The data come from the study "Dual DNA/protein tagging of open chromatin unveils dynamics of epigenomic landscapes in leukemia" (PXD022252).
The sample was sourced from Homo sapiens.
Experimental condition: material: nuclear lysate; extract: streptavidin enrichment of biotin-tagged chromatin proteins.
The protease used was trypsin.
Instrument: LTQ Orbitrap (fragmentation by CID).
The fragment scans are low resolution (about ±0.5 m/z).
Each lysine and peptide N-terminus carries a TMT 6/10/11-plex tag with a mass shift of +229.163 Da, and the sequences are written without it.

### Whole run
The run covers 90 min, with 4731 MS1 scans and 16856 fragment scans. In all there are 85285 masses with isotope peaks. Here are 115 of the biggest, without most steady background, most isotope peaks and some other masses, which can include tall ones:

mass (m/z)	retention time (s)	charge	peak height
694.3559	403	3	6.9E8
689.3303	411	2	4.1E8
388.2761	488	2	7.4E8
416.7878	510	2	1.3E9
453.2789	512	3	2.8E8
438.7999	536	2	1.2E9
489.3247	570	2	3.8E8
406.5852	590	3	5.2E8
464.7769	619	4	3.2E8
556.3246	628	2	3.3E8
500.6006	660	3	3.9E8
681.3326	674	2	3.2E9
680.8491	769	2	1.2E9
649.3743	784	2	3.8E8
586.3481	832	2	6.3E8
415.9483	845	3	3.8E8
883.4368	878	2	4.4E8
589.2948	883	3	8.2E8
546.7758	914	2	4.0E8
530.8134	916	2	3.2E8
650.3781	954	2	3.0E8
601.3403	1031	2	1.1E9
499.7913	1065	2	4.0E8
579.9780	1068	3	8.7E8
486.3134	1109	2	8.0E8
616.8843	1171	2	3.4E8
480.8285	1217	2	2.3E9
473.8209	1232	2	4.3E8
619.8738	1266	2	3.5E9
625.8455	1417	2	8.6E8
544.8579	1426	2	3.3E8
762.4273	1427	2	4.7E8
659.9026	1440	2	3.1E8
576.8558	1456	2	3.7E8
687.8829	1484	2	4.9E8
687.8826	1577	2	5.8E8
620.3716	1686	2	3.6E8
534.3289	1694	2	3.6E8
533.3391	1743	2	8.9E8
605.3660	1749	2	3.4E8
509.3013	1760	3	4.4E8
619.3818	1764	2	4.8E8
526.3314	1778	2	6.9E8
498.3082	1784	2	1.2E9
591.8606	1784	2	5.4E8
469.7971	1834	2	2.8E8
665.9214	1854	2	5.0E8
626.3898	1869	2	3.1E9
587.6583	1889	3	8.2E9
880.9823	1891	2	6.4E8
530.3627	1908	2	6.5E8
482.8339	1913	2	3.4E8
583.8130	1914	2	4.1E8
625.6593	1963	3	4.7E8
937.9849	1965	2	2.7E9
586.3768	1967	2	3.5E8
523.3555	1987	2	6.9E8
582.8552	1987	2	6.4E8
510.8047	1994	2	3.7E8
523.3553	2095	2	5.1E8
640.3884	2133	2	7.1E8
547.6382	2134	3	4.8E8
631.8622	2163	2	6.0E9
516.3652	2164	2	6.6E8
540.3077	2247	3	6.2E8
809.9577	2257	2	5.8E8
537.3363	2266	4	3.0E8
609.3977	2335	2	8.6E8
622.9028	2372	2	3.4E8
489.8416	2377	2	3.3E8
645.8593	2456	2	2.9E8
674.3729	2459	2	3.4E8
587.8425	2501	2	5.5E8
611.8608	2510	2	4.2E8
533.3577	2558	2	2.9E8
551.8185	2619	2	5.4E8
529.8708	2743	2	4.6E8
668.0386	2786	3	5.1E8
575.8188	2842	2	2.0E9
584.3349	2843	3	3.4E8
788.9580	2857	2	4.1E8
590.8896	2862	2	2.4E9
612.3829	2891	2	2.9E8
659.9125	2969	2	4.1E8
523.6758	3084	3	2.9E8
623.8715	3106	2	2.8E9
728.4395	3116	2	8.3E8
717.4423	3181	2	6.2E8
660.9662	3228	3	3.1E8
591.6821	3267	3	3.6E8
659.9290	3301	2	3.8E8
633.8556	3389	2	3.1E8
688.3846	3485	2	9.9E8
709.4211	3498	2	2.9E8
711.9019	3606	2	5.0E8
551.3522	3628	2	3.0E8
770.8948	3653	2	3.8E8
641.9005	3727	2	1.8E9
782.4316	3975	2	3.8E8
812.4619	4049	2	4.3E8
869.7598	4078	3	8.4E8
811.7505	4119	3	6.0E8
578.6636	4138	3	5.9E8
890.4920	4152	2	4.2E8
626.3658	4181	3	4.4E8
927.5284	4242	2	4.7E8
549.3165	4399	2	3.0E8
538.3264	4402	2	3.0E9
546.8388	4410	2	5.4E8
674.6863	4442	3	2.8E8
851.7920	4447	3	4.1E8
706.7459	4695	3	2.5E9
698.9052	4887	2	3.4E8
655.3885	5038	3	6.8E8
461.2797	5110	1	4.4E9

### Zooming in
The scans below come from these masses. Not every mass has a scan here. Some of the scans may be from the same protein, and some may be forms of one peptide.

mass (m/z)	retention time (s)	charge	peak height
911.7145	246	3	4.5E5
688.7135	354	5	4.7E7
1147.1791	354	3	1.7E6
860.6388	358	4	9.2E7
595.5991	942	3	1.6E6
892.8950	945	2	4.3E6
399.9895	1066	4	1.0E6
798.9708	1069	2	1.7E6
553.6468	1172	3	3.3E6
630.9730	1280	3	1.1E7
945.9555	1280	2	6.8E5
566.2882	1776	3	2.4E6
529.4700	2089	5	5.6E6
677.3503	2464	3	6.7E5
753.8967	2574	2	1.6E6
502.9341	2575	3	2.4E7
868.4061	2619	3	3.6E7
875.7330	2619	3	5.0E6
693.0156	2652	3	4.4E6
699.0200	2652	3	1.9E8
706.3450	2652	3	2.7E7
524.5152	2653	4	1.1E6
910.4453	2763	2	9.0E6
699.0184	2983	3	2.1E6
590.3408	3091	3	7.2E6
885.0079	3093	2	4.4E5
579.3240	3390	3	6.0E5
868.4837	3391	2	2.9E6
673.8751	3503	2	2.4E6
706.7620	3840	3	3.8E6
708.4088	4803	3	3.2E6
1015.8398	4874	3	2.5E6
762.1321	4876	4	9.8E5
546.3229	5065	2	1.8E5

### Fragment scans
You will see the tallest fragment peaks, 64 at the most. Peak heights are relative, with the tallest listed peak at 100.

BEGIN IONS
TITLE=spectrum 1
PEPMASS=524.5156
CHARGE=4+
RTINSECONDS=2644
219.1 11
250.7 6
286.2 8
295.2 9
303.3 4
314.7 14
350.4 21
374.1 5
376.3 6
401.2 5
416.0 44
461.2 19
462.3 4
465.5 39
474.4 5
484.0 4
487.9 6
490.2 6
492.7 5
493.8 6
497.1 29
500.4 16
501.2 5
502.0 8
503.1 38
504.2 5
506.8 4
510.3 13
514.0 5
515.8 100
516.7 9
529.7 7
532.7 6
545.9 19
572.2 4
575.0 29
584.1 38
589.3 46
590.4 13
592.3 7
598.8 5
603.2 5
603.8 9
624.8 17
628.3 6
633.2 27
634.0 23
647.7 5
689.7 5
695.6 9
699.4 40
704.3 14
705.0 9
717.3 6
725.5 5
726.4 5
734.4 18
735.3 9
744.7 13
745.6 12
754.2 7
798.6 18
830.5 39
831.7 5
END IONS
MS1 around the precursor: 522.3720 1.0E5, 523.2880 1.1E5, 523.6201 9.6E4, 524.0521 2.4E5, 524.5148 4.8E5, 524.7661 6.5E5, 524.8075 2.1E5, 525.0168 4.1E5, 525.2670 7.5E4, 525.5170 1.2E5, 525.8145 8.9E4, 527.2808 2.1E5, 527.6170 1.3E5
What each peak is:
m/z 295.2: y5++
m/z 303.3: y2
m/z 374.1: y3
m/z 401.2: b2
m/z 416.0: b6++
m/z 461.2: y4
m/z 462.3: y4 isotope
m/z 465.5: b7++
m/z 500.4: b3
m/z 501.2: b3 isotope
m/z 529.7: b8++
m/z 572.2: y5-NH3
m/z 584.1: y10++
m/z 589.3: y5
m/z 590.4: y5 isotope
m/z 628.3: b4
m/z 633.2: y11++
m/z 699.4: b5
m/z 704.3: b11++
m/z 734.4: y13++
m/z 798.6: y14++
m/z 830.5: b6
m/z 831.7: b6 isotope
Likeliest peptide: NGVQAMVEFDSVQSAQR
Estimated confidence: 0.99
From: Heterogeneous nuclear ribonucleoprotein L (HNRNPL, P14866)

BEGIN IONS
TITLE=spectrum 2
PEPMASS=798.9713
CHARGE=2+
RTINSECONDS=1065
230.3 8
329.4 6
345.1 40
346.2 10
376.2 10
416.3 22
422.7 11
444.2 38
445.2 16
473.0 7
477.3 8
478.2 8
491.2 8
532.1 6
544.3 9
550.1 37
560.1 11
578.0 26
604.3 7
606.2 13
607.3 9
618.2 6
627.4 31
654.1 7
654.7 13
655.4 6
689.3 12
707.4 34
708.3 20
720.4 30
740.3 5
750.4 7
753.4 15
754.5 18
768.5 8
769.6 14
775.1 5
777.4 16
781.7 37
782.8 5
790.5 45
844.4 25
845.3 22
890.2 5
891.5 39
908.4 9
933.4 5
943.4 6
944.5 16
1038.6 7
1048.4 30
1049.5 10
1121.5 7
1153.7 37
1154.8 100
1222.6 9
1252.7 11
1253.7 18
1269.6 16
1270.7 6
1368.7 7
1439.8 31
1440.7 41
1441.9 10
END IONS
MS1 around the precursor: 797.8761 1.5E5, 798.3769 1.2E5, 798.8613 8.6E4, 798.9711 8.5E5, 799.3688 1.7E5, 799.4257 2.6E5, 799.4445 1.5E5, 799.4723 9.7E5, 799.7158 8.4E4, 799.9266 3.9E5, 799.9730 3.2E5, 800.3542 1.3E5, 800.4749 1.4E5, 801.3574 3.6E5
What each peak is:
m/z 345.1: b1
m/z 376.2: y1
m/z 416.3: a2
m/z 422.7: y5++
m/z 444.2: b2
m/z 445.2: b2 isotope
m/z 477.3: y2
m/z 606.2: y3
m/z 689.3: y4-H2O
m/z 707.4: y4
m/z 708.3: y4 isotope
m/z 753.4: b5
m/z 844.4: y5
m/z 943.4: y6
m/z 1038.6: y7-H2O
m/z 1153.7: y8
m/z 1252.7: y9
Likeliest peptide: DVPIVHTETK
Estimated confidence: 0.99
From: Protein 4.1 (EPB41, P11171)

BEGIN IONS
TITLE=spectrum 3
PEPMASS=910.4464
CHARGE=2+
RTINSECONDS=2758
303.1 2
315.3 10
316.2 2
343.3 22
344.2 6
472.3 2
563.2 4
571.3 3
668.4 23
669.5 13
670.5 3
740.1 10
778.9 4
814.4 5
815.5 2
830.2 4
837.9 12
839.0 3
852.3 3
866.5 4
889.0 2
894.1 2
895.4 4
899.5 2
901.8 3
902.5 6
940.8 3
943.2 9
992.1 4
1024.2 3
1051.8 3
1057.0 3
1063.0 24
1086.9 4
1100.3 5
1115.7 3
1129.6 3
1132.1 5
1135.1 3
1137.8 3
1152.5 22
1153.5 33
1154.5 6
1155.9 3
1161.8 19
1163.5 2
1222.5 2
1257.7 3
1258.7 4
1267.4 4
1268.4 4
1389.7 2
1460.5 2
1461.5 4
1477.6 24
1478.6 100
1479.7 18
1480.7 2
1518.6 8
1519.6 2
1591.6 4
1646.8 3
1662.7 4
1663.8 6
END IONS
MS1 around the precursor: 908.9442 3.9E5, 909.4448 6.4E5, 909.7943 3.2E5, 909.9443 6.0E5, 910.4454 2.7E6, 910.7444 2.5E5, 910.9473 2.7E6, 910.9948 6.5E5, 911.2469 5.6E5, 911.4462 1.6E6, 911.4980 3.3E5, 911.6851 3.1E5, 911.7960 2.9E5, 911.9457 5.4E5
What each peak is:
m/z 303.1: y2
m/z 315.3: a1
m/z 343.3: b1
m/z 563.2: y4
m/z 668.4: b4
m/z 669.5: b4 isotope
m/z 895.4: b6-H2O
m/z 1152.5: y9
m/z 1257.7: b9
m/z 1267.4: y10
m/z 1460.5: y12-NH3
m/z 1477.6: y12
Likeliest peptide: IPIDNMTNEMEQR
Estimated confidence: 0.90
From: Integrator complex subunit 7 (INTS7, Q9NVH2)

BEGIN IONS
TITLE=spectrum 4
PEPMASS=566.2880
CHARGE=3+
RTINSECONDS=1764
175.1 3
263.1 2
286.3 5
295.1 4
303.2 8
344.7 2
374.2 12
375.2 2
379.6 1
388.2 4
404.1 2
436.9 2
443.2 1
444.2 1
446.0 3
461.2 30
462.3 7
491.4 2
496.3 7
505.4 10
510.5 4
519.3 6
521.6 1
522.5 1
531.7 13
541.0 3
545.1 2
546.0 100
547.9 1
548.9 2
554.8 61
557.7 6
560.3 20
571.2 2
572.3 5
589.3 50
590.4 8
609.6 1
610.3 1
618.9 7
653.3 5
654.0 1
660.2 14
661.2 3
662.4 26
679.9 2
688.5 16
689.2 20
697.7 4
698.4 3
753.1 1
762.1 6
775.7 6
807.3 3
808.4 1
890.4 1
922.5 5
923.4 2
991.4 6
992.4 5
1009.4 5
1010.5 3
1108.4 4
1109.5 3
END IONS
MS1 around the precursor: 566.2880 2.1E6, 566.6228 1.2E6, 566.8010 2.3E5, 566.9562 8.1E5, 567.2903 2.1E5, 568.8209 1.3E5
Compared with scan 1, the neutral mass is about 398.19 Da lighter. The peaks in common include that scan's y2, y3, y4, y5 and y5++. Moved by the same mass, divided by the ion's charge: that scan's b11++ to 505.4 (b7++ here).
What each peak is:
m/z 175.1: y1
m/z 295.1: y5++
m/z 303.2: y2
m/z 344.7: y6++
m/z 374.2: y3
m/z 375.2: y3 isotope
m/z 388.2: y7++
m/z 446.0: y8++
m/z 461.2: y4
m/z 462.3: y4 isotope
m/z 496.3: b7-H2O++
m/z 505.4: b7++
m/z 519.3: y9++
m/z 546.0: b8-H2O++
m/z 554.8: b8++
m/z 560.3: precursor-H2O+++
m/z 572.3: y5-NH3
m/z 589.3: y5
m/z 590.4: y5 isotope
m/z 618.9: b9++
m/z 653.3: b10-H2O++
m/z 660.2: b4
m/z 661.2: b4 isotope
m/z 662.4: b10++
m/z 688.5: y6
m/z 762.1: b12++
m/z 807.3: b5
m/z 808.4: b5 isotope
m/z 890.4: y8
m/z 922.5: b6
m/z 923.4: b6 isotope
m/z 1009.4: b7
m/z 1010.5: b7 isotope
m/z 1108.4: b8
m/z 1109.5: b8 isotope
Likeliest peptide: AMVEFDSVQSAQR
Estimated confidence: 0.99
From: Heterogeneous nuclear ribonucleoprotein L (HNRNPL, P14866)

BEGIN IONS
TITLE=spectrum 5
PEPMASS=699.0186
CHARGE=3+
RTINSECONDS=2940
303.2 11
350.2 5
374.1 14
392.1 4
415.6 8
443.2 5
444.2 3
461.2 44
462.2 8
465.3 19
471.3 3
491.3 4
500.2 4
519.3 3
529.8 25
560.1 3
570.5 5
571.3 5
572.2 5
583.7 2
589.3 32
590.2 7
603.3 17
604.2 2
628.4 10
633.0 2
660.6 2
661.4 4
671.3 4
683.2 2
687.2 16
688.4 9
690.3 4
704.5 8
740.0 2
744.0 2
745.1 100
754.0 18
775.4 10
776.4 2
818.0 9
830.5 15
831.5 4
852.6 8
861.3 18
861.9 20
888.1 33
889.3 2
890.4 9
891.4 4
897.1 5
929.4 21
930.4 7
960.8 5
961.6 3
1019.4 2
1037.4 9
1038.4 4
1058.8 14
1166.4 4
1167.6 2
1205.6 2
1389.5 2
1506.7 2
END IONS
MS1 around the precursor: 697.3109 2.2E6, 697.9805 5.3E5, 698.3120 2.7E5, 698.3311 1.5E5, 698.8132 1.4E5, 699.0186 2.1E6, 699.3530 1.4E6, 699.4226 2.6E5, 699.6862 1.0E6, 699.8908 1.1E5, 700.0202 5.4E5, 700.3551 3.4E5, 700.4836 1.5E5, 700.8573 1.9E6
Same neutral mass as scan 1, in a different charge state, but 5 min later. Recurring here: scan 1's b7++, b8++, b11++, y2, y3, y4, y5 and y10++.
What each peak is:
m/z 303.2: y2
m/z 374.1: y3
m/z 443.2: y4-H2O
m/z 461.2: y4
m/z 462.2: y4 isotope
m/z 465.3: b7++
m/z 500.2: b3
m/z 519.3: y9++
m/z 529.8: b8++
m/z 572.2: y5-NH3
m/z 583.7: y10++
m/z 589.3: y5
m/z 590.2: y5 isotope
m/z 603.3: b9++
m/z 628.4: b4
m/z 704.5: b11++
m/z 745.1: b12-H2O++
m/z 754.0: b12++
m/z 775.4: y7
m/z 776.4: y7 isotope
m/z 818.0: b13++
m/z 830.5: b6
m/z 831.5: b6 isotope
m/z 852.6: b14-H2O++
m/z 861.9: b14++
m/z 888.1: b15-H2O++
m/z 890.4: y8
m/z 891.4: y8 isotope
m/z 897.1: b15++
m/z 929.4: b7
m/z 930.4: b7 isotope
m/z 960.8: b16++
m/z 1019.4: y9-H2O
m/z 1037.4: y9
m/z 1038.4: y9 isotope
m/z 1166.4: y10
m/z 1167.6: y10 isotope
m/z 1205.6: b9
m/z 1506.7: b12
Likeliest peptide: NGVQAMVEFDSVQSAQR
Estimated confidence: 0.99
From: Heterogeneous nuclear ribonucleoprotein L (HNRNPL, P14866)

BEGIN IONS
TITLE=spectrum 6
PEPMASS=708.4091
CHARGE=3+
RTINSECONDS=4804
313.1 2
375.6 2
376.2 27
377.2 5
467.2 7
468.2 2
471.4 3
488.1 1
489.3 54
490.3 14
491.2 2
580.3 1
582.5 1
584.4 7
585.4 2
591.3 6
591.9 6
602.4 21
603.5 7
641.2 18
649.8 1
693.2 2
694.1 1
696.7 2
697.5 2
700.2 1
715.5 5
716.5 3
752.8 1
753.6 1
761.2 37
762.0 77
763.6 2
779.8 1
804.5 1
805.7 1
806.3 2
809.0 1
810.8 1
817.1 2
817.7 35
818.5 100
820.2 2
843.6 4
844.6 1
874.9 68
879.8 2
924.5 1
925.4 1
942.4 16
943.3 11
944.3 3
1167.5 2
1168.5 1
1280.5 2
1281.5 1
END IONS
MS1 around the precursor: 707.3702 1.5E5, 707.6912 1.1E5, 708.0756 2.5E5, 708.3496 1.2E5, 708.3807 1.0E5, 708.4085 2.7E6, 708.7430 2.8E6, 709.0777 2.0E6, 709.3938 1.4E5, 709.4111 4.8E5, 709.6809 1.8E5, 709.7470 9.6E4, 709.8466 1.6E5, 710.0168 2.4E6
What each peak is:
m/z 376.2: y1
m/z 377.2: y1 isotope
m/z 471.4: y2-H2O
m/z 489.3: y2
m/z 490.3: y2 isotope
m/z 591.3: y8++
m/z 602.4: y3
m/z 603.5: y3 isotope
m/z 641.2: b9++
m/z 715.5: y4
m/z 761.2: b11++
m/z 817.7: b12++
m/z 843.6: y5
m/z 844.6: y5 isotope
m/z 874.9: b13++
m/z 942.4: b6
m/z 943.3: b6 isotope
m/z 1167.5: b8
m/z 1168.5: b8 isotope
Likeliest peptide: AFEDSYPQLQLIIK
Estimated confidence: 0.99
From: VPS35 endosomal protein-sorting factor-like (VPS35L, Q7Z3J2)

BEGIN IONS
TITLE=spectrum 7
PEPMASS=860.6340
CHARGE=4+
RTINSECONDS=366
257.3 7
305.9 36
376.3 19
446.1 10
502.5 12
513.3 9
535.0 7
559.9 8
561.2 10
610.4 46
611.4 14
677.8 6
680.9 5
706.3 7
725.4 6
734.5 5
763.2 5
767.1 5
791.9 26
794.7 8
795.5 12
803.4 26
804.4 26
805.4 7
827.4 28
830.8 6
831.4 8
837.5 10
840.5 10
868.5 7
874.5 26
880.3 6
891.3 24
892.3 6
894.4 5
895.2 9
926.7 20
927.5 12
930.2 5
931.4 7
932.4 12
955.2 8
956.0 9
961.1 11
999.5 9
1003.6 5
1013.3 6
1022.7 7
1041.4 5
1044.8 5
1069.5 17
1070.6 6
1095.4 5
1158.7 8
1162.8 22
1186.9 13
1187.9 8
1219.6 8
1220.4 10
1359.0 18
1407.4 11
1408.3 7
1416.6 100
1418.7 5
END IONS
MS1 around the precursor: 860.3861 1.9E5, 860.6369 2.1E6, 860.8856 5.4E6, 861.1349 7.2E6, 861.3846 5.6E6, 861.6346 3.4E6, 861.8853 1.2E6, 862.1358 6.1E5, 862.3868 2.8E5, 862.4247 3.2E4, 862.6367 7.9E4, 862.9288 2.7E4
What each peak is:
m/z 257.3: y2++
m/z 305.9: y3++
m/z 376.3: y1
m/z 446.1: b2
m/z 502.5: y6++
m/z 513.3: y2
m/z 535.0: b8++
m/z 610.4: y3
m/z 611.4: y3 isotope
m/z 680.9: y10++
m/z 725.4: y4
m/z 803.4: b6
m/z 840.5: y5
m/z 891.3: b20++
m/z 894.4: y17++
m/z 926.7: b21++
m/z 930.2: y18++
m/z 931.4: b7
m/z 955.2: b22++
m/z 961.1: y32+++
m/z 1003.6: y6
m/z 1186.9: y27++
Likeliest peptide: TDNAGDQHGGGGGGGGGAGAAGGGGGGENYDDPHK
Estimated confidence: 0.99
From: Heterogeneous nuclear ribonucleoprotein L (HNRNPL, P14866)

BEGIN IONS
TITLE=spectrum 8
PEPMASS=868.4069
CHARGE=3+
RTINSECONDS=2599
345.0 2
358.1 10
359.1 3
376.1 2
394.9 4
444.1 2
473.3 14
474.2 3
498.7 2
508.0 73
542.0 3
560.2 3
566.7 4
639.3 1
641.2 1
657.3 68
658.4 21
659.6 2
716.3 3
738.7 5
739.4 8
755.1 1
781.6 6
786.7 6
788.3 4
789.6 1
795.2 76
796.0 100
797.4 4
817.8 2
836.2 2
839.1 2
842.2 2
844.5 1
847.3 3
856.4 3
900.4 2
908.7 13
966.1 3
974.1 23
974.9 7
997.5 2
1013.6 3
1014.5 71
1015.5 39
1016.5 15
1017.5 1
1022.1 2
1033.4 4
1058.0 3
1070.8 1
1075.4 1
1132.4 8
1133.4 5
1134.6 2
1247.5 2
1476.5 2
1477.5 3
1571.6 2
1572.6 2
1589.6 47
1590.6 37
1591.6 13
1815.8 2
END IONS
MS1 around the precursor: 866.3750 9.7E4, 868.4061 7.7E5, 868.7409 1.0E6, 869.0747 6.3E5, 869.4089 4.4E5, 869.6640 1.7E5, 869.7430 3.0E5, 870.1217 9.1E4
What each peak is:
m/z 358.1: y1-H2O
m/z 394.9: y5++
m/z 473.3: y2
m/z 474.2: y2 isotope
m/z 508.0: y7++
m/z 560.2: y3
m/z 566.7: b8++
m/z 657.3: y4
m/z 658.4: y4 isotope
m/z 738.7: b11++
m/z 788.3: y5
m/z 795.2: b12++
m/z 908.7: b14++
m/z 974.1: b15++
m/z 1013.6: b16-H2O++
m/z 1014.5: y7
m/z 1015.5: y7 isotope
m/z 1033.4: b7
m/z 1132.4: b8
m/z 1133.4: b8 isotope
m/z 1247.5: b9
m/z 1476.5: b11
m/z 1589.6: b12
m/z 1590.6: b12 isotope
Likeliest peptide: EADDDEEVDDNIPEMPSPK
Estimated confidence: 0.99
From: DNA (cytosine-5)-methyltransferase 1 (DNMT1, P26358)

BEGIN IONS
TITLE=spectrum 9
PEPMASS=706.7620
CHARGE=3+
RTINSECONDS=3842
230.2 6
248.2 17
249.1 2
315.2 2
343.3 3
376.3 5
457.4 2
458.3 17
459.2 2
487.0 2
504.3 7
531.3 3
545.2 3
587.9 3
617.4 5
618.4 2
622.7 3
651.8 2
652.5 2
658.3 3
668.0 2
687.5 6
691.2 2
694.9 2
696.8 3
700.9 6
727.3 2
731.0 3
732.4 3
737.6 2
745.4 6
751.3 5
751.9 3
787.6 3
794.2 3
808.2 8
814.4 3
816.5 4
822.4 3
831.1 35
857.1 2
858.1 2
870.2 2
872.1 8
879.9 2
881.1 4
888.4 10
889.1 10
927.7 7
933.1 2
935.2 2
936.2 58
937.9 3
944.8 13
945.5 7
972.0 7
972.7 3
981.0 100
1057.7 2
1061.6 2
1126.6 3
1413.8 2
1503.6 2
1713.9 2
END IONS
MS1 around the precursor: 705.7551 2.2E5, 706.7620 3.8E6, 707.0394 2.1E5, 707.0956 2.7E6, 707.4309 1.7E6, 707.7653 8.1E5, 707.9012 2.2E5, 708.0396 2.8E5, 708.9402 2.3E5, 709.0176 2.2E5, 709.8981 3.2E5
What each peak is: no assignments
Likeliest peptide: no confident match

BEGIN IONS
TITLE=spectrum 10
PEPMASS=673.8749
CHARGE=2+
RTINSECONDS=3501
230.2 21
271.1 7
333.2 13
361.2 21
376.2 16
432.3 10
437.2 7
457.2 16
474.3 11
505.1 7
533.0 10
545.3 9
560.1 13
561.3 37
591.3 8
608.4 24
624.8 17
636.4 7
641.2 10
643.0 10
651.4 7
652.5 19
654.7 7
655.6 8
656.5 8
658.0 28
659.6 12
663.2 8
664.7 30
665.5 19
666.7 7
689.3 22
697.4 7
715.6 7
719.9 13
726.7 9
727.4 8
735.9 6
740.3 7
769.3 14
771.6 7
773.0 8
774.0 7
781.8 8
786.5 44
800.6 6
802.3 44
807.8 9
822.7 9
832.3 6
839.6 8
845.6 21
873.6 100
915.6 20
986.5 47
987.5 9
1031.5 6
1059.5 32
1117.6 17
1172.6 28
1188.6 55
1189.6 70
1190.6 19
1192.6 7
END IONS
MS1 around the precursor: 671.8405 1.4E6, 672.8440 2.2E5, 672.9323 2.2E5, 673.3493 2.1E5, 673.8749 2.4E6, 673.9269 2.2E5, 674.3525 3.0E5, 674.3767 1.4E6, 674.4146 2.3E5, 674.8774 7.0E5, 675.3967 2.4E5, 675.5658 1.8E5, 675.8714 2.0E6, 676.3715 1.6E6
What each peak is:
m/z 271.1: y2-NH3
m/z 333.2: a1
m/z 361.2: b1
m/z 432.3: b2
m/z 457.2: y3-NH3
m/z 474.3: y3
m/z 545.3: y4
m/z 561.3: b3
m/z 664.7: precursor-H2O++
m/z 689.3: b4
m/z 769.3: y6-NH3
m/z 786.5: y6
m/z 802.3: b5
m/z 873.6: b6
m/z 915.6: y7
m/z 986.5: y8
m/z 987.5: y8 isotope
m/z 1031.5: a7
m/z 1059.5: b7
m/z 1172.6: b8
Likeliest peptide: MAEQLAWLR
Estimated confidence: 0.99
From: Transcription factor IIIB 50 kDa subunit (BRF2, Q9HAW0)

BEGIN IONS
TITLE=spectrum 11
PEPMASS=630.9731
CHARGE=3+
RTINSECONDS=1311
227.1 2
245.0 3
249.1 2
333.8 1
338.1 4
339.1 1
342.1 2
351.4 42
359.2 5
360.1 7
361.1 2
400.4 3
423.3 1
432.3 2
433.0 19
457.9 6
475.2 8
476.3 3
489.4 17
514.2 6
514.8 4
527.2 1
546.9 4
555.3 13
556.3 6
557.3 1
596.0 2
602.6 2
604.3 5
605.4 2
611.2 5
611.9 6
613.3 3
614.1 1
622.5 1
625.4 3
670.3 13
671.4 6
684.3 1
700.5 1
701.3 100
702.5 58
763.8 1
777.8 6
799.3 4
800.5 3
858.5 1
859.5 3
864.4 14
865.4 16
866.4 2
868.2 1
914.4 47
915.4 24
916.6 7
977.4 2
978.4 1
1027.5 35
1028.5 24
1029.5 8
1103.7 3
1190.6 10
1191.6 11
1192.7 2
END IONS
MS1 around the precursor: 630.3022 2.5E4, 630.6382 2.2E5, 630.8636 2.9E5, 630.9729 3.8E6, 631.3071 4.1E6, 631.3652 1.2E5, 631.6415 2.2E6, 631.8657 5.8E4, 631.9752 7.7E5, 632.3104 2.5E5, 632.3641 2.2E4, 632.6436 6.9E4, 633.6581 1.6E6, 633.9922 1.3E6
What each peak is:
m/z 338.1: y2
m/z 351.4: y5++
m/z 359.2: b1
m/z 433.0: y6++
m/z 457.9: b6++
m/z 475.2: y3
m/z 476.3: y3 isotope
m/z 489.4: y7++
m/z 514.2: b7++
m/z 546.9: y8++
m/z 555.3: b3
m/z 556.3: b3 isotope
m/z 604.3: y4
m/z 605.4: y4 isotope
m/z 611.2: y9++
m/z 670.3: b4
m/z 671.4: b4 isotope
m/z 701.3: y5
m/z 702.5: y5 isotope
m/z 799.3: b5
m/z 864.4: y6
m/z 914.4: b6
m/z 915.4: b6 isotope
m/z 977.4: y7
m/z 1027.5: b7
m/z 1028.5: b7 isotope
m/z 1190.6: b8
Likeliest peptide: EPVDEDLYPEHYR
Estimated confidence: 0.99
From: DNA (cytosine-5)-methyltransferase 1 (DNMT1, P26358)

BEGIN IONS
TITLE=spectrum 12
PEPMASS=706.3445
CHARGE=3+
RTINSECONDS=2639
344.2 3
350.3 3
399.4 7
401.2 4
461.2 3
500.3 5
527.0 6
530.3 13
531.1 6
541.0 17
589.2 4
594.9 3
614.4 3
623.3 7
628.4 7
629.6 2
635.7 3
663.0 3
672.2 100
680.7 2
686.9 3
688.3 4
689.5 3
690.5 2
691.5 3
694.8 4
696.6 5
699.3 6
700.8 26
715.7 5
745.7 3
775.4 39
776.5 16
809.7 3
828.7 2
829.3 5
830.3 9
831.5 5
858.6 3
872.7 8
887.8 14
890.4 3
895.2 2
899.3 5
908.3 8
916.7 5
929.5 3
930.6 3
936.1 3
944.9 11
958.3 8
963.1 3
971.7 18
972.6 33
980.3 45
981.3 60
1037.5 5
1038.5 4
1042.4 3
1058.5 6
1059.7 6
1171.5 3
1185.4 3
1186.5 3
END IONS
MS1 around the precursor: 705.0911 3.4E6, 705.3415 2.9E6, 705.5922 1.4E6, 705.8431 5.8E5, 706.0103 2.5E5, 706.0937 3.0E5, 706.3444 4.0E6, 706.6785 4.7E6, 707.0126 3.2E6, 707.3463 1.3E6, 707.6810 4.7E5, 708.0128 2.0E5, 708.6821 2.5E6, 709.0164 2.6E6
What each peak is: no assignments
Likeliest peptide: unassigned

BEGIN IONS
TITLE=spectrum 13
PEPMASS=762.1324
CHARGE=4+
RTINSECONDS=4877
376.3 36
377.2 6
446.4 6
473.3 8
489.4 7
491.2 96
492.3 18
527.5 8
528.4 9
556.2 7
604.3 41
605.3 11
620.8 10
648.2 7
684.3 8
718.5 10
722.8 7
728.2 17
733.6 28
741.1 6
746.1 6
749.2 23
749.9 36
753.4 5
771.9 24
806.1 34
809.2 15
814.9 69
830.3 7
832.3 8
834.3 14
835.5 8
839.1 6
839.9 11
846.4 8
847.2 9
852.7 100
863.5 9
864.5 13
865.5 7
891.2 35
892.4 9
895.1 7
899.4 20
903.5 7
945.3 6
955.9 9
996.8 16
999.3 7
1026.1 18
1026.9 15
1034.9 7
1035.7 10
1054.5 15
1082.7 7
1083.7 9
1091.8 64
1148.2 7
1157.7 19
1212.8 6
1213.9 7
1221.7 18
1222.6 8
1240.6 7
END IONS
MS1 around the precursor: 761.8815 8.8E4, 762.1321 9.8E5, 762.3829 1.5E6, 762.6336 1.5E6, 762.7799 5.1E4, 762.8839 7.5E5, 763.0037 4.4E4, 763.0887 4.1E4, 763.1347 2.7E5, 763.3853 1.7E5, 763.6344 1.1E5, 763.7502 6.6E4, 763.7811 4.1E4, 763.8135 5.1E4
What each peak is:
m/z 376.3: y1
m/z 377.2: y1 isotope
m/z 473.3: y2-H2O
m/z 489.4: y6++
m/z 491.2: y2
m/z 492.3: y2 isotope
m/z 604.3: y3
m/z 605.3: y3 isotope
m/z 648.2: b4
m/z 718.5: y11++
m/z 733.6: y4
m/z 749.2: b12++
m/z 806.1: b13++
m/z 834.3: b6
m/z 835.5: b6 isotope
m/z 839.9: y13++
m/z 846.4: y5-H2O
m/z 863.5: b14++
m/z 864.5: y5
m/z 865.5: y5 isotope
m/z 903.5: y14++
m/z 955.9: b16++
m/z 996.8: y16++
m/z 1026.1: b18-H2O++
m/z 1034.9: b18++
m/z 1054.5: b8
m/z 1091.8: b19++
m/z 1148.2: b20-H2O++
m/z 1221.7: b21++
m/z 1240.6: b10
Likeliest peptide: SFLADAGYGEQELDANSALMELDK
Estimated confidence: 0.99
From: Integrator complex subunit 7 (INTS7, Q9NVH2)

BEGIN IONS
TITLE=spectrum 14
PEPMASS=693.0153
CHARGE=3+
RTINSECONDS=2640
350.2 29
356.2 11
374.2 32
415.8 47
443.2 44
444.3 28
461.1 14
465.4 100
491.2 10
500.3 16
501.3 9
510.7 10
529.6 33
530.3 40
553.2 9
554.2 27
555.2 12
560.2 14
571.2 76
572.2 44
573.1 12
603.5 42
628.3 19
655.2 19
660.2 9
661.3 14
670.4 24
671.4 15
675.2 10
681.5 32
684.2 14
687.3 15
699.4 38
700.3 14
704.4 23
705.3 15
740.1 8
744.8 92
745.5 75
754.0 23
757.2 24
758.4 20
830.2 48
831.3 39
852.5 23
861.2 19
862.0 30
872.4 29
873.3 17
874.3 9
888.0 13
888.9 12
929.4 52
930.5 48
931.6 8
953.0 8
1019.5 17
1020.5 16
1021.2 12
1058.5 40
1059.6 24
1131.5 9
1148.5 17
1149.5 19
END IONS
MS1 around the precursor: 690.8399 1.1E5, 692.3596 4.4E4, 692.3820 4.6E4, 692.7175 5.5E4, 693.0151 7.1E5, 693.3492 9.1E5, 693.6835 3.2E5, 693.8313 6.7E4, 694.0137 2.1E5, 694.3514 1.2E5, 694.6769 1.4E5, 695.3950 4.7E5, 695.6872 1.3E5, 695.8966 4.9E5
Relative to scan 1, this peptide measures about 18.01 Da lighter. The peaks in common include that scan's b3, b4, b5, b11++ and y3. Moved by the same mass: that scan's y4 to 443.2, y5 to 571.2.
What each peak is:
m/z 374.2: y3
m/z 443.2: y4
m/z 500.3: b3
m/z 510.7: y9++
m/z 530.3: b8++
m/z 553.2: y5-H2O
m/z 554.2: y5-NH3
m/z 555.2: y5-NH3 isotope
m/z 571.2: y5
m/z 603.5: b9++
m/z 628.3: b4
m/z 661.3: b10++
m/z 670.4: y6
m/z 687.3: precursor-H2O+++
m/z 699.4: b5
m/z 700.3: b5 isotope
m/z 704.4: b11++
m/z 744.8: b12-H2O++
m/z 754.0: b12++
m/z 757.2: y7
m/z 852.5: b14++
m/z 872.4: y8
m/z 873.3: y8 isotope
m/z 888.0: b15++
m/z 929.4: b7
m/z 1019.5: y9
m/z 1058.5: b8
m/z 1059.6: b8 isotope
m/z 1148.5: y10
Likeliest peptide: NGVQAMVEFDSVQS[Dehydrated]AQR
Estimated confidence: 0.80
From: Heterogeneous nuclear ribonucleoprotein L (HNRNPL, P14866), if the peptide is right

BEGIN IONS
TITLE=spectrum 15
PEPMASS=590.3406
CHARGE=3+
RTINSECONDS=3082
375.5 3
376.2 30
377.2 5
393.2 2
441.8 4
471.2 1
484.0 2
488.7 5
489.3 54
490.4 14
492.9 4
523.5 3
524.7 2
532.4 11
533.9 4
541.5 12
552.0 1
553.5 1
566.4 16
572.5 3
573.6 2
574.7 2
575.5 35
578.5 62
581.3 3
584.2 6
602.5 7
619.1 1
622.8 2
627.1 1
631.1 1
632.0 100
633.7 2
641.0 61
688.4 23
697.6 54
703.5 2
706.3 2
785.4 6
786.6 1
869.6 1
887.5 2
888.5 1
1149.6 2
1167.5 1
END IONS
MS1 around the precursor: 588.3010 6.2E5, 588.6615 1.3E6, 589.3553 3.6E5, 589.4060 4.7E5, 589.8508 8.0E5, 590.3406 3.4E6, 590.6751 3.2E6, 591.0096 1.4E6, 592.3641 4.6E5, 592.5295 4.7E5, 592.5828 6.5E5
What each peak is:
m/z 376.2: y1
m/z 377.2: y1 isotope
m/z 393.2: b5++
m/z 441.8: b6++
m/z 489.3: y2
m/z 492.9: y7++
m/z 532.4: y8-H2O++
m/z 533.9: b8++
m/z 541.5: y8++
m/z 575.5: b9-H2O++
m/z 602.5: y3
m/z 632.0: b10-H2O++
m/z 641.0: b10++
m/z 688.4: b4 or b11-H2O++
m/z 697.6: b11++
m/z 703.5: y4
m/z 785.4: b5
m/z 887.5: y6
m/z 888.5: y6 isotope
m/z 1149.6: b9-H2O
m/z 1167.5: b9
Likeliest peptide: LDDDPPPSTLLK
Estimated confidence: 0.99
From: Small ribosomal subunit protein uS15m (MRPS15, P82914)

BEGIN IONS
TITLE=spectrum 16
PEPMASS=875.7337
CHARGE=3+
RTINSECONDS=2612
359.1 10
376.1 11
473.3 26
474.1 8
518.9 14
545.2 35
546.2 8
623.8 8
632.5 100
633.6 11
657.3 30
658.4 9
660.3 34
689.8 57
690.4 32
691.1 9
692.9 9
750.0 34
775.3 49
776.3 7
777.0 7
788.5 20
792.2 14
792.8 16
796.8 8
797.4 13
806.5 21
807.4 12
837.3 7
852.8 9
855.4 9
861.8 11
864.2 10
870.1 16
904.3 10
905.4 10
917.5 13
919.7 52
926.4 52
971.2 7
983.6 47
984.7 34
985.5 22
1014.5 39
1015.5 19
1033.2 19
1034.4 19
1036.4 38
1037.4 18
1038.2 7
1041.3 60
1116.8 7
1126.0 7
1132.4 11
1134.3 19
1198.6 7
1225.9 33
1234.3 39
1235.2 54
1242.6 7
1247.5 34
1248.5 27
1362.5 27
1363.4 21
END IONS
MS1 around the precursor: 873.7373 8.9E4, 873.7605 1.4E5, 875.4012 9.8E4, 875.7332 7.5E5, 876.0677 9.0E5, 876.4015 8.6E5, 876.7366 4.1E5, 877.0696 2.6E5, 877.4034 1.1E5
What each peak is: no assignments
Likeliest peptide: unassigned

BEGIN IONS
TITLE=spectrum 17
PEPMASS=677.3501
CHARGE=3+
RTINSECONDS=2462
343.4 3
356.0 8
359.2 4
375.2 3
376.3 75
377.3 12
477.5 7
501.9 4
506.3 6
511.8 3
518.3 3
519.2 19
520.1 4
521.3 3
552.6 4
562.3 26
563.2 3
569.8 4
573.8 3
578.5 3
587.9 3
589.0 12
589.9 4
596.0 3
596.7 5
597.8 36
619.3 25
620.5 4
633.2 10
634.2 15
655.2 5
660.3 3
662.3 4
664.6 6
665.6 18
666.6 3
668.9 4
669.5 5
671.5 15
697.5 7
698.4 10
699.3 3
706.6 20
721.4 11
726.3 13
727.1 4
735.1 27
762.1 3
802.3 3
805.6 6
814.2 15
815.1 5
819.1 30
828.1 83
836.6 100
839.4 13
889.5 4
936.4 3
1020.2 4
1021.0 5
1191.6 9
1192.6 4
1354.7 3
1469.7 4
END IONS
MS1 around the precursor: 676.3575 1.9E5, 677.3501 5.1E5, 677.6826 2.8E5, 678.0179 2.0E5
What each peak is:
m/z 359.2: y1-NH3
m/z 376.3: y1
m/z 377.3: y1 isotope
m/z 506.3: b2
m/z 562.3: y2
m/z 563.2: y2 isotope
m/z 589.0: y9-H2O++
m/z 597.8: y9++
m/z 619.3: y3
m/z 620.5: y3 isotope
m/z 634.2: b3
m/z 655.2: y10++
m/z 668.9: b10-H2O++
m/z 671.5: precursor-H2O+++
m/z 706.6: b11++
m/z 721.4: b4
m/z 726.3: b12-H2O++ or b12-NH3++
m/z 735.1: b12++
m/z 819.1: b13-H2O++
m/z 828.1: b13++
m/z 836.6: b5
m/z 839.4: y5
m/z 936.4: y6-NH3
m/z 1191.6: b9
m/z 1192.6: b9 isotope
m/z 1354.7: b10
Likeliest peptide: LYQSDPSGNYGGWK
Estimated confidence: 0.99
From: Proteasome subunit alpha type-4 (PSMA4, P25789)

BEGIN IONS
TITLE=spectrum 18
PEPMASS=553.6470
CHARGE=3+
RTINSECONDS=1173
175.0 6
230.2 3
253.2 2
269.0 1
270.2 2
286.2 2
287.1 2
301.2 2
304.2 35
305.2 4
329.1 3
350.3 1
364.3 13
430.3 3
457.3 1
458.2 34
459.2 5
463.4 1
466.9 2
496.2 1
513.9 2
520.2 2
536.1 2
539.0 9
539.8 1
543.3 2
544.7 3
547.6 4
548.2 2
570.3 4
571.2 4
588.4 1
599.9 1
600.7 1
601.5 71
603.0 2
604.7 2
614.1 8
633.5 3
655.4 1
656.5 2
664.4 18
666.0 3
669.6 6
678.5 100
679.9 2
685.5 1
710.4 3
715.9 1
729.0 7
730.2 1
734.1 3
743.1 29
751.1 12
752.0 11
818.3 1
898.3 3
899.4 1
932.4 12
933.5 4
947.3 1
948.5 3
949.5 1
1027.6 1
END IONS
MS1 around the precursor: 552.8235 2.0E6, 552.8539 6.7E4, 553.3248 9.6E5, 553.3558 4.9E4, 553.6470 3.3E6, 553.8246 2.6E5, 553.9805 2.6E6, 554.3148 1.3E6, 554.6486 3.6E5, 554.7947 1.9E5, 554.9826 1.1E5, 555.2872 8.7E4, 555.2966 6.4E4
What each peak is:
m/z 175.0: y1
m/z 287.1: y2-NH3
m/z 304.2: y2
m/z 329.1: b1
m/z 364.3: b4++
m/z 430.3: a2
m/z 458.2: b2
m/z 459.2: b2 isotope
m/z 520.2: y4
m/z 544.7: y9++
m/z 547.6: precursor-H2O+++
m/z 570.3: b8++
m/z 601.5: y10++
m/z 614.1: b9++
m/z 666.0: y11++
m/z 678.5: b10++
m/z 710.4: b4-NH3
m/z 743.1: b11++
m/z 932.4: y8
m/z 933.5: y8 isotope
Likeliest peptide: VELRPTTLSEER
Estimated confidence: 0.99
From: Uncharacterized protein C15orf39 (C15orf39, Q6ZRI6)

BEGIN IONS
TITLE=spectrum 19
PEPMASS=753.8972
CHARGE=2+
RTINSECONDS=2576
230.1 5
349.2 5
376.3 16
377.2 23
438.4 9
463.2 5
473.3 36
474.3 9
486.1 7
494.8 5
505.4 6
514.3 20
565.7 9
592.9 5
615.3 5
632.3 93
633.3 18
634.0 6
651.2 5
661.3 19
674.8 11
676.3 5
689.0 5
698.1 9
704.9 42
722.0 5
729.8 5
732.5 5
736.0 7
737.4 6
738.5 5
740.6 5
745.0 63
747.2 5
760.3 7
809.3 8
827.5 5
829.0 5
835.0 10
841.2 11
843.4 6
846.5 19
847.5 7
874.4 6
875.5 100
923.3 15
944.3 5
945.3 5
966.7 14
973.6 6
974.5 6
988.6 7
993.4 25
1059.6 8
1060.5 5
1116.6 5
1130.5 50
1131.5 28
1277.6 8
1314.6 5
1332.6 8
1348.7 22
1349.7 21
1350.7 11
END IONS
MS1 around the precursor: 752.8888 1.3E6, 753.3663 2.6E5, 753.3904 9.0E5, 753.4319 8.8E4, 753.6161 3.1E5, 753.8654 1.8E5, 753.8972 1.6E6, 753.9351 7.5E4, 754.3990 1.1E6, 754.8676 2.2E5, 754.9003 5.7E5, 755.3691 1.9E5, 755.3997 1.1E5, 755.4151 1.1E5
What each peak is:
m/z 349.2: a1
m/z 377.2: b1
m/z 438.4: b5++
m/z 514.3: b2
m/z 565.7: y10++
m/z 615.3: y6-NH3
m/z 632.3: y6
m/z 661.3: b3
m/z 732.5: a4
m/z 745.0: precursor-H2O++
m/z 747.2: y7
m/z 760.3: b4
m/z 846.5: y8
m/z 875.5: b5
m/z 988.6: b6
m/z 993.4: y9
m/z 1059.6: b7
m/z 1060.5: b7 isotope
m/z 1116.6: b8
m/z 1130.5: y10
m/z 1131.5: y10 isotope
m/z 1314.6: b10-H2O
m/z 1332.6: b10
Likeliest peptide: FHFVDLAGSER
Estimated confidence: 0.99
From: Kinesin-like protein KIF21A (KIF21A, Q7Z4S6) (or a close relative)

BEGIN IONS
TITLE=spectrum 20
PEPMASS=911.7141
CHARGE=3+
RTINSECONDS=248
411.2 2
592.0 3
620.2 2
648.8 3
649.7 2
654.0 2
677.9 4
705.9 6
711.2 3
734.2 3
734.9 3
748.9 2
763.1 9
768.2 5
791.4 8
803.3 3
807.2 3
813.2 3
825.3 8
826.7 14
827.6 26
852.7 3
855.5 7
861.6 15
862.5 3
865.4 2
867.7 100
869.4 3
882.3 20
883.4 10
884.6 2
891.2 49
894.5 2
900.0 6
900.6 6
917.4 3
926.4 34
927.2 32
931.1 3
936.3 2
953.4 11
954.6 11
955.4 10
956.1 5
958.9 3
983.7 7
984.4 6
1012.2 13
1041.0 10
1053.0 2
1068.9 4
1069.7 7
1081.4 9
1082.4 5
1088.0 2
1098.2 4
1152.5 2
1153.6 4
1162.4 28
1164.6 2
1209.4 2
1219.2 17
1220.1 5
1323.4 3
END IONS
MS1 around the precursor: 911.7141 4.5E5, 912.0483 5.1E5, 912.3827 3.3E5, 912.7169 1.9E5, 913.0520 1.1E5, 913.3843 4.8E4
Relative to scan 7, the neutral mass is about 706.39 Da lighter. Shared peaks include that scan's b6, b20++ and b21++.
What each peak is:
m/z 411.2: y3
m/z 648.8: b12++
m/z 705.9: b14++
m/z 711.2: y7
m/z 763.1: b16++
m/z 768.2: y8
m/z 791.4: b17++
m/z 803.3: b6
m/z 807.2: y9-H2O
m/z 825.3: y9
m/z 826.7: b18++
m/z 855.5: b19++
m/z 882.3: y10
m/z 883.4: y10 isotope
m/z 891.2: b20++
m/z 926.4: b21++
m/z 953.4: y11
m/z 954.6: b22++
m/z 983.7: b23++
m/z 1012.2: b24++
m/z 1068.9: b26++
m/z 1081.4: y13
m/z 1082.4: y13 isotope
m/z 1152.5: y14
m/z 1162.4: b28++
m/z 1209.4: y15
m/z 1219.2: b29++
m/z 1323.4: y17
Likeliest peptide: TDNAGDQHGGGGGGGGGAGAAGGGGGGENYD
Estimated confidence: 0.99
From: Heterogeneous nuclear ribonucleoprotein L (HNRNPL, P14866)

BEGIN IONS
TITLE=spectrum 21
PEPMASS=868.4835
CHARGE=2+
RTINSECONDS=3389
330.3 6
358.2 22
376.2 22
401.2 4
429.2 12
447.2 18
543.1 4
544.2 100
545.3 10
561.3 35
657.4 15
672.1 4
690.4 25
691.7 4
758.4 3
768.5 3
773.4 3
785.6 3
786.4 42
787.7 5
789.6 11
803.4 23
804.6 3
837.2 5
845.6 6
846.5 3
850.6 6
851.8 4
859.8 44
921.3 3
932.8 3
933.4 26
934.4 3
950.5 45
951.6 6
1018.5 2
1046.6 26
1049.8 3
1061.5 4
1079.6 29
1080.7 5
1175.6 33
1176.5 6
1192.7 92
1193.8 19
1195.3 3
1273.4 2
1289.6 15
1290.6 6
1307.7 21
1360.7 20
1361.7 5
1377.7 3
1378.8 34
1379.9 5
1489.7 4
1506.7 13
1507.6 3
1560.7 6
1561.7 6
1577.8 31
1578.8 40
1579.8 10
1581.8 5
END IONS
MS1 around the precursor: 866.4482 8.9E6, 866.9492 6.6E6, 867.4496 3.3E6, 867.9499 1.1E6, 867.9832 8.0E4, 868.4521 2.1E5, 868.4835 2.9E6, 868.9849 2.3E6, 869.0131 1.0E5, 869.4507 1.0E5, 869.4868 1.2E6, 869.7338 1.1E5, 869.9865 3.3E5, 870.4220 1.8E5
What each peak is:
m/z 330.3: a1
m/z 358.2: b1
m/z 376.2: y1
m/z 401.2: a2
m/z 429.2: b2
m/z 447.2: y2
m/z 544.2: b3
m/z 545.3: b3 isotope
m/z 561.3: y3
m/z 657.4: b4
m/z 690.4: y4
m/z 758.4: a5
m/z 768.5: b5-H2O
m/z 786.4: b5
m/z 803.4: y5
m/z 859.8: precursor-H2O++
m/z 933.4: b6
m/z 934.4: b6 isotope
m/z 950.5: y6
m/z 951.6: y6 isotope
m/z 1018.5: a7
m/z 1046.6: b7
m/z 1061.5: y7-H2O
m/z 1079.6: y7
m/z 1080.7: y7 isotope
m/z 1175.6: b8
m/z 1176.5: b8 isotope
m/z 1192.7: y8
m/z 1193.8: y8 isotope
m/z 1289.6: b9
m/z 1307.7: y9
m/z 1360.7: b10
m/z 1378.8: y10
m/z 1379.9: y10 isotope
Likeliest peptide: QADLEFLENAK
Estimated confidence: 0.99
From: Protein 4.1 (EPB41, P11171)

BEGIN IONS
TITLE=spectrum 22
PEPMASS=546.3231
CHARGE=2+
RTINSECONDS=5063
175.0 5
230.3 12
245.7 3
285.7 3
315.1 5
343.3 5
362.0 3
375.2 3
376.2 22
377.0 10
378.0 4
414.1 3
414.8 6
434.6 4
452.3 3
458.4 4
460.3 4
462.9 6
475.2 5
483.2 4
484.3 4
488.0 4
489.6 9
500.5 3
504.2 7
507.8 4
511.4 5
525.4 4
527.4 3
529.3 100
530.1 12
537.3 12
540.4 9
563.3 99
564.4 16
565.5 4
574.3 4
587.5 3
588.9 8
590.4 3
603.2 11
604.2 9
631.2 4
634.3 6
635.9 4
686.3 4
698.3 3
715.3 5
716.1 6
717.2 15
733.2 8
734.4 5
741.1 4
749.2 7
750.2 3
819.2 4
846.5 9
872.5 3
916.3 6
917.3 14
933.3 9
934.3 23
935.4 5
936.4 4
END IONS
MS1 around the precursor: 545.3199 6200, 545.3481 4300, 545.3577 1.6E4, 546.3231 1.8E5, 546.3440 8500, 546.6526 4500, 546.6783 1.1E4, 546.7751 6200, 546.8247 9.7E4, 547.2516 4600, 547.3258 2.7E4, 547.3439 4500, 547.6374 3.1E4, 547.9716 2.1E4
What each peak is: no assignments
Likeliest peptide: unassigned

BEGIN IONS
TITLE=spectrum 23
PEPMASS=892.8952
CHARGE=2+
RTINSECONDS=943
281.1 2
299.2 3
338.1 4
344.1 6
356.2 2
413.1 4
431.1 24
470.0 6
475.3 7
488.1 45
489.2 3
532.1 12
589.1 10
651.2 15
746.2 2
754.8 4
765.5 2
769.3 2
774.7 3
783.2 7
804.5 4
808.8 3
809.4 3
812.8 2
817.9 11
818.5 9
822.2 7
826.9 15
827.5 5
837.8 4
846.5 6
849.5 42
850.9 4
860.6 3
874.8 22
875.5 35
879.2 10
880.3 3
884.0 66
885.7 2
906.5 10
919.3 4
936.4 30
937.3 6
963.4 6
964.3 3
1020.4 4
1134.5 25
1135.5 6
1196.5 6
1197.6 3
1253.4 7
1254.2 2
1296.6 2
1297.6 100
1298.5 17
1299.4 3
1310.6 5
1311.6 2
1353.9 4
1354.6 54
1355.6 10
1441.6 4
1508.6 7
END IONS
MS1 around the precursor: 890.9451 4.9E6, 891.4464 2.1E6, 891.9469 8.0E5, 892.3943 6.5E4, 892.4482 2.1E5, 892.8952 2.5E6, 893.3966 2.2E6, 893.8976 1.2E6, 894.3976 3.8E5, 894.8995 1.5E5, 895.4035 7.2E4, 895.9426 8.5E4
What each peak is:
m/z 344.1: b1
m/z 413.1: y6-H2O
m/z 431.1: y6
m/z 475.3: b2
m/z 488.1: y7
m/z 489.2: y7 isotope
m/z 532.1: b3
m/z 589.1: b4
m/z 651.2: y8
m/z 765.5: y9
m/z 822.2: y10
m/z 849.5: b6
m/z 879.2: y11
m/z 880.3: y11 isotope
m/z 884.0: precursor-H2O++
m/z 906.5: b7
m/z 919.3: y12-NH3
m/z 936.4: y12
m/z 937.3: y12 isotope
m/z 963.4: b8
m/z 964.3: b8 isotope
m/z 1020.4: b9
m/z 1134.5: b10
m/z 1135.5: b10 isotope
m/z 1196.5: y14
m/z 1197.6: y14 isotope
m/z 1253.4: y15
m/z 1254.2: y15 isotope
m/z 1297.6: b11
m/z 1298.5: b11 isotope
m/z 1310.6: y16
m/z 1311.6: y16 isotope
m/z 1354.6: b12
m/z 1355.6: b12 isotope
m/z 1441.6: y17
m/z 1508.6: b14
Likeliest peptide: NMGGPYGGGNYGPGGSGG
Estimated confidence: 0.99
From: Heterogeneous nuclear ribonucleoproteins A2/B1 (HNRNPA2B1, P22626)

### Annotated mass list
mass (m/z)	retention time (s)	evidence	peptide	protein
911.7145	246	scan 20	TDNAGDQHGGGGGGGGGAGAAGGGGGGENYD	HNRNPL
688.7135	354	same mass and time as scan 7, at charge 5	TDNAGDQHGGGGGGGGGAGAAGGGGGGENYDDPHK	HNRNPL
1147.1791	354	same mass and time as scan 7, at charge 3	TDNAGDQHGGGGGGGGGAGAAGGGGGGENYDDPHK	HNRNPL
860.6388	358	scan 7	TDNAGDQHGGGGGGGGGAGAAGGGGGGENYDDPHK	HNRNPL
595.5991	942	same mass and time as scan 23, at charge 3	NMGGPYGGGNYGPGGSGG	HNRNPA2B1
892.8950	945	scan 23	NMGGPYGGGNYGPGGSGG	HNRNPA2B1
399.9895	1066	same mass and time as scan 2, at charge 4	DVPIVHTETK	EPB41
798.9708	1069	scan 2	DVPIVHTETK	EPB41
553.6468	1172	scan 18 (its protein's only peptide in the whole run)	VELRPTTLSEER	C15orf39 (rests on one peptide)
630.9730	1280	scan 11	EPVDEDLYPEHYR	DNMT1
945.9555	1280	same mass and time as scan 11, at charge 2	EPVDEDLYPEHYR	DNMT1
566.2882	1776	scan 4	AMVEFDSVQSAQR	HNRNPL
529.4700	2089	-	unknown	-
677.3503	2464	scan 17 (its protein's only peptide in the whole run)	LYQSDPSGNYGGWK	PSMA4 (rests on one peptide)
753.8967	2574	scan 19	FHFVDLAGSER	KIF21A (or a close relative)
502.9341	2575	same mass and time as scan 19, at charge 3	FHFVDLAGSER	KIF21A (or a close relative)
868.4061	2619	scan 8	EADDDEEVDDNIPEMPSPK	DNMT1
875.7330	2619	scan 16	unknown	-
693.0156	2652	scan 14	NGVQAMVEFDSVQS[Dehydrated]AQR (uncertain)	HNRNPL, if the peptide is right
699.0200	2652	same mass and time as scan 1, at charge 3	NGVQAMVEFDSVQSAQR	HNRNPL
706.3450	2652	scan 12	unknown	-
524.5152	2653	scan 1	NGVQAMVEFDSVQSAQR	HNRNPL
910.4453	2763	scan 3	IPIDNMTNEMEQR	INTS7
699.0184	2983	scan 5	NGVQAMVEFDSVQSAQR	HNRNPL
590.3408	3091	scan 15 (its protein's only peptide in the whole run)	LDDDPPPSTLLK	MRPS15 (rests on one peptide)
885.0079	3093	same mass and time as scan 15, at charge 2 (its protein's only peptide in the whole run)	LDDDPPPSTLLK	MRPS15 (rests on one peptide)
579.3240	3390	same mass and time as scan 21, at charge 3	QADLEFLENAK	EPB41
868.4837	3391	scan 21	QADLEFLENAK	EPB41
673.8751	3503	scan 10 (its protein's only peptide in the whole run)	MAEQLAWLR	BRF2 (rests on one peptide)
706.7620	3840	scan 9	unknown	-
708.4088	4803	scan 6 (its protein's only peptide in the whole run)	AFEDSYPQLQLIIK	VPS35L (rests on one peptide)
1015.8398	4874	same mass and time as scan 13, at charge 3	SFLADAGYGEQELDANSALMELDK	INTS7
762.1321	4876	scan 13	SFLADAGYGEQELDANSALMELDK	INTS7
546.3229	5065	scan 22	unknown	-

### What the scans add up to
- Scans 1, 4, 5, 7 and 20: 4 peptides of Heterogeneous nuclear ribonucleoprotein L (HNRNPL, P14866). These scans cover residues 63-97 and 230-246 of its 589 residues. Scan 14 may belong here too.
- Scans 2 and 21: 2 peptides of Protein 4.1 (EPB41, P11171). These scans cover residues 381-391 and 754-763 of its 864 residues.
- Scans 3 and 13: 2 peptides of Integrator complex subunit 7 (INTS7, Q9NVH2). These scans cover residues 8-31 and 868-880 of its 962 residues.
- Scans 8 and 11: 2 peptides of DNA (cytosine-5)-methyltransferase 1 (DNMT1, P26358). These scans cover residues 698-716 and 962-974 of its 1616 residues.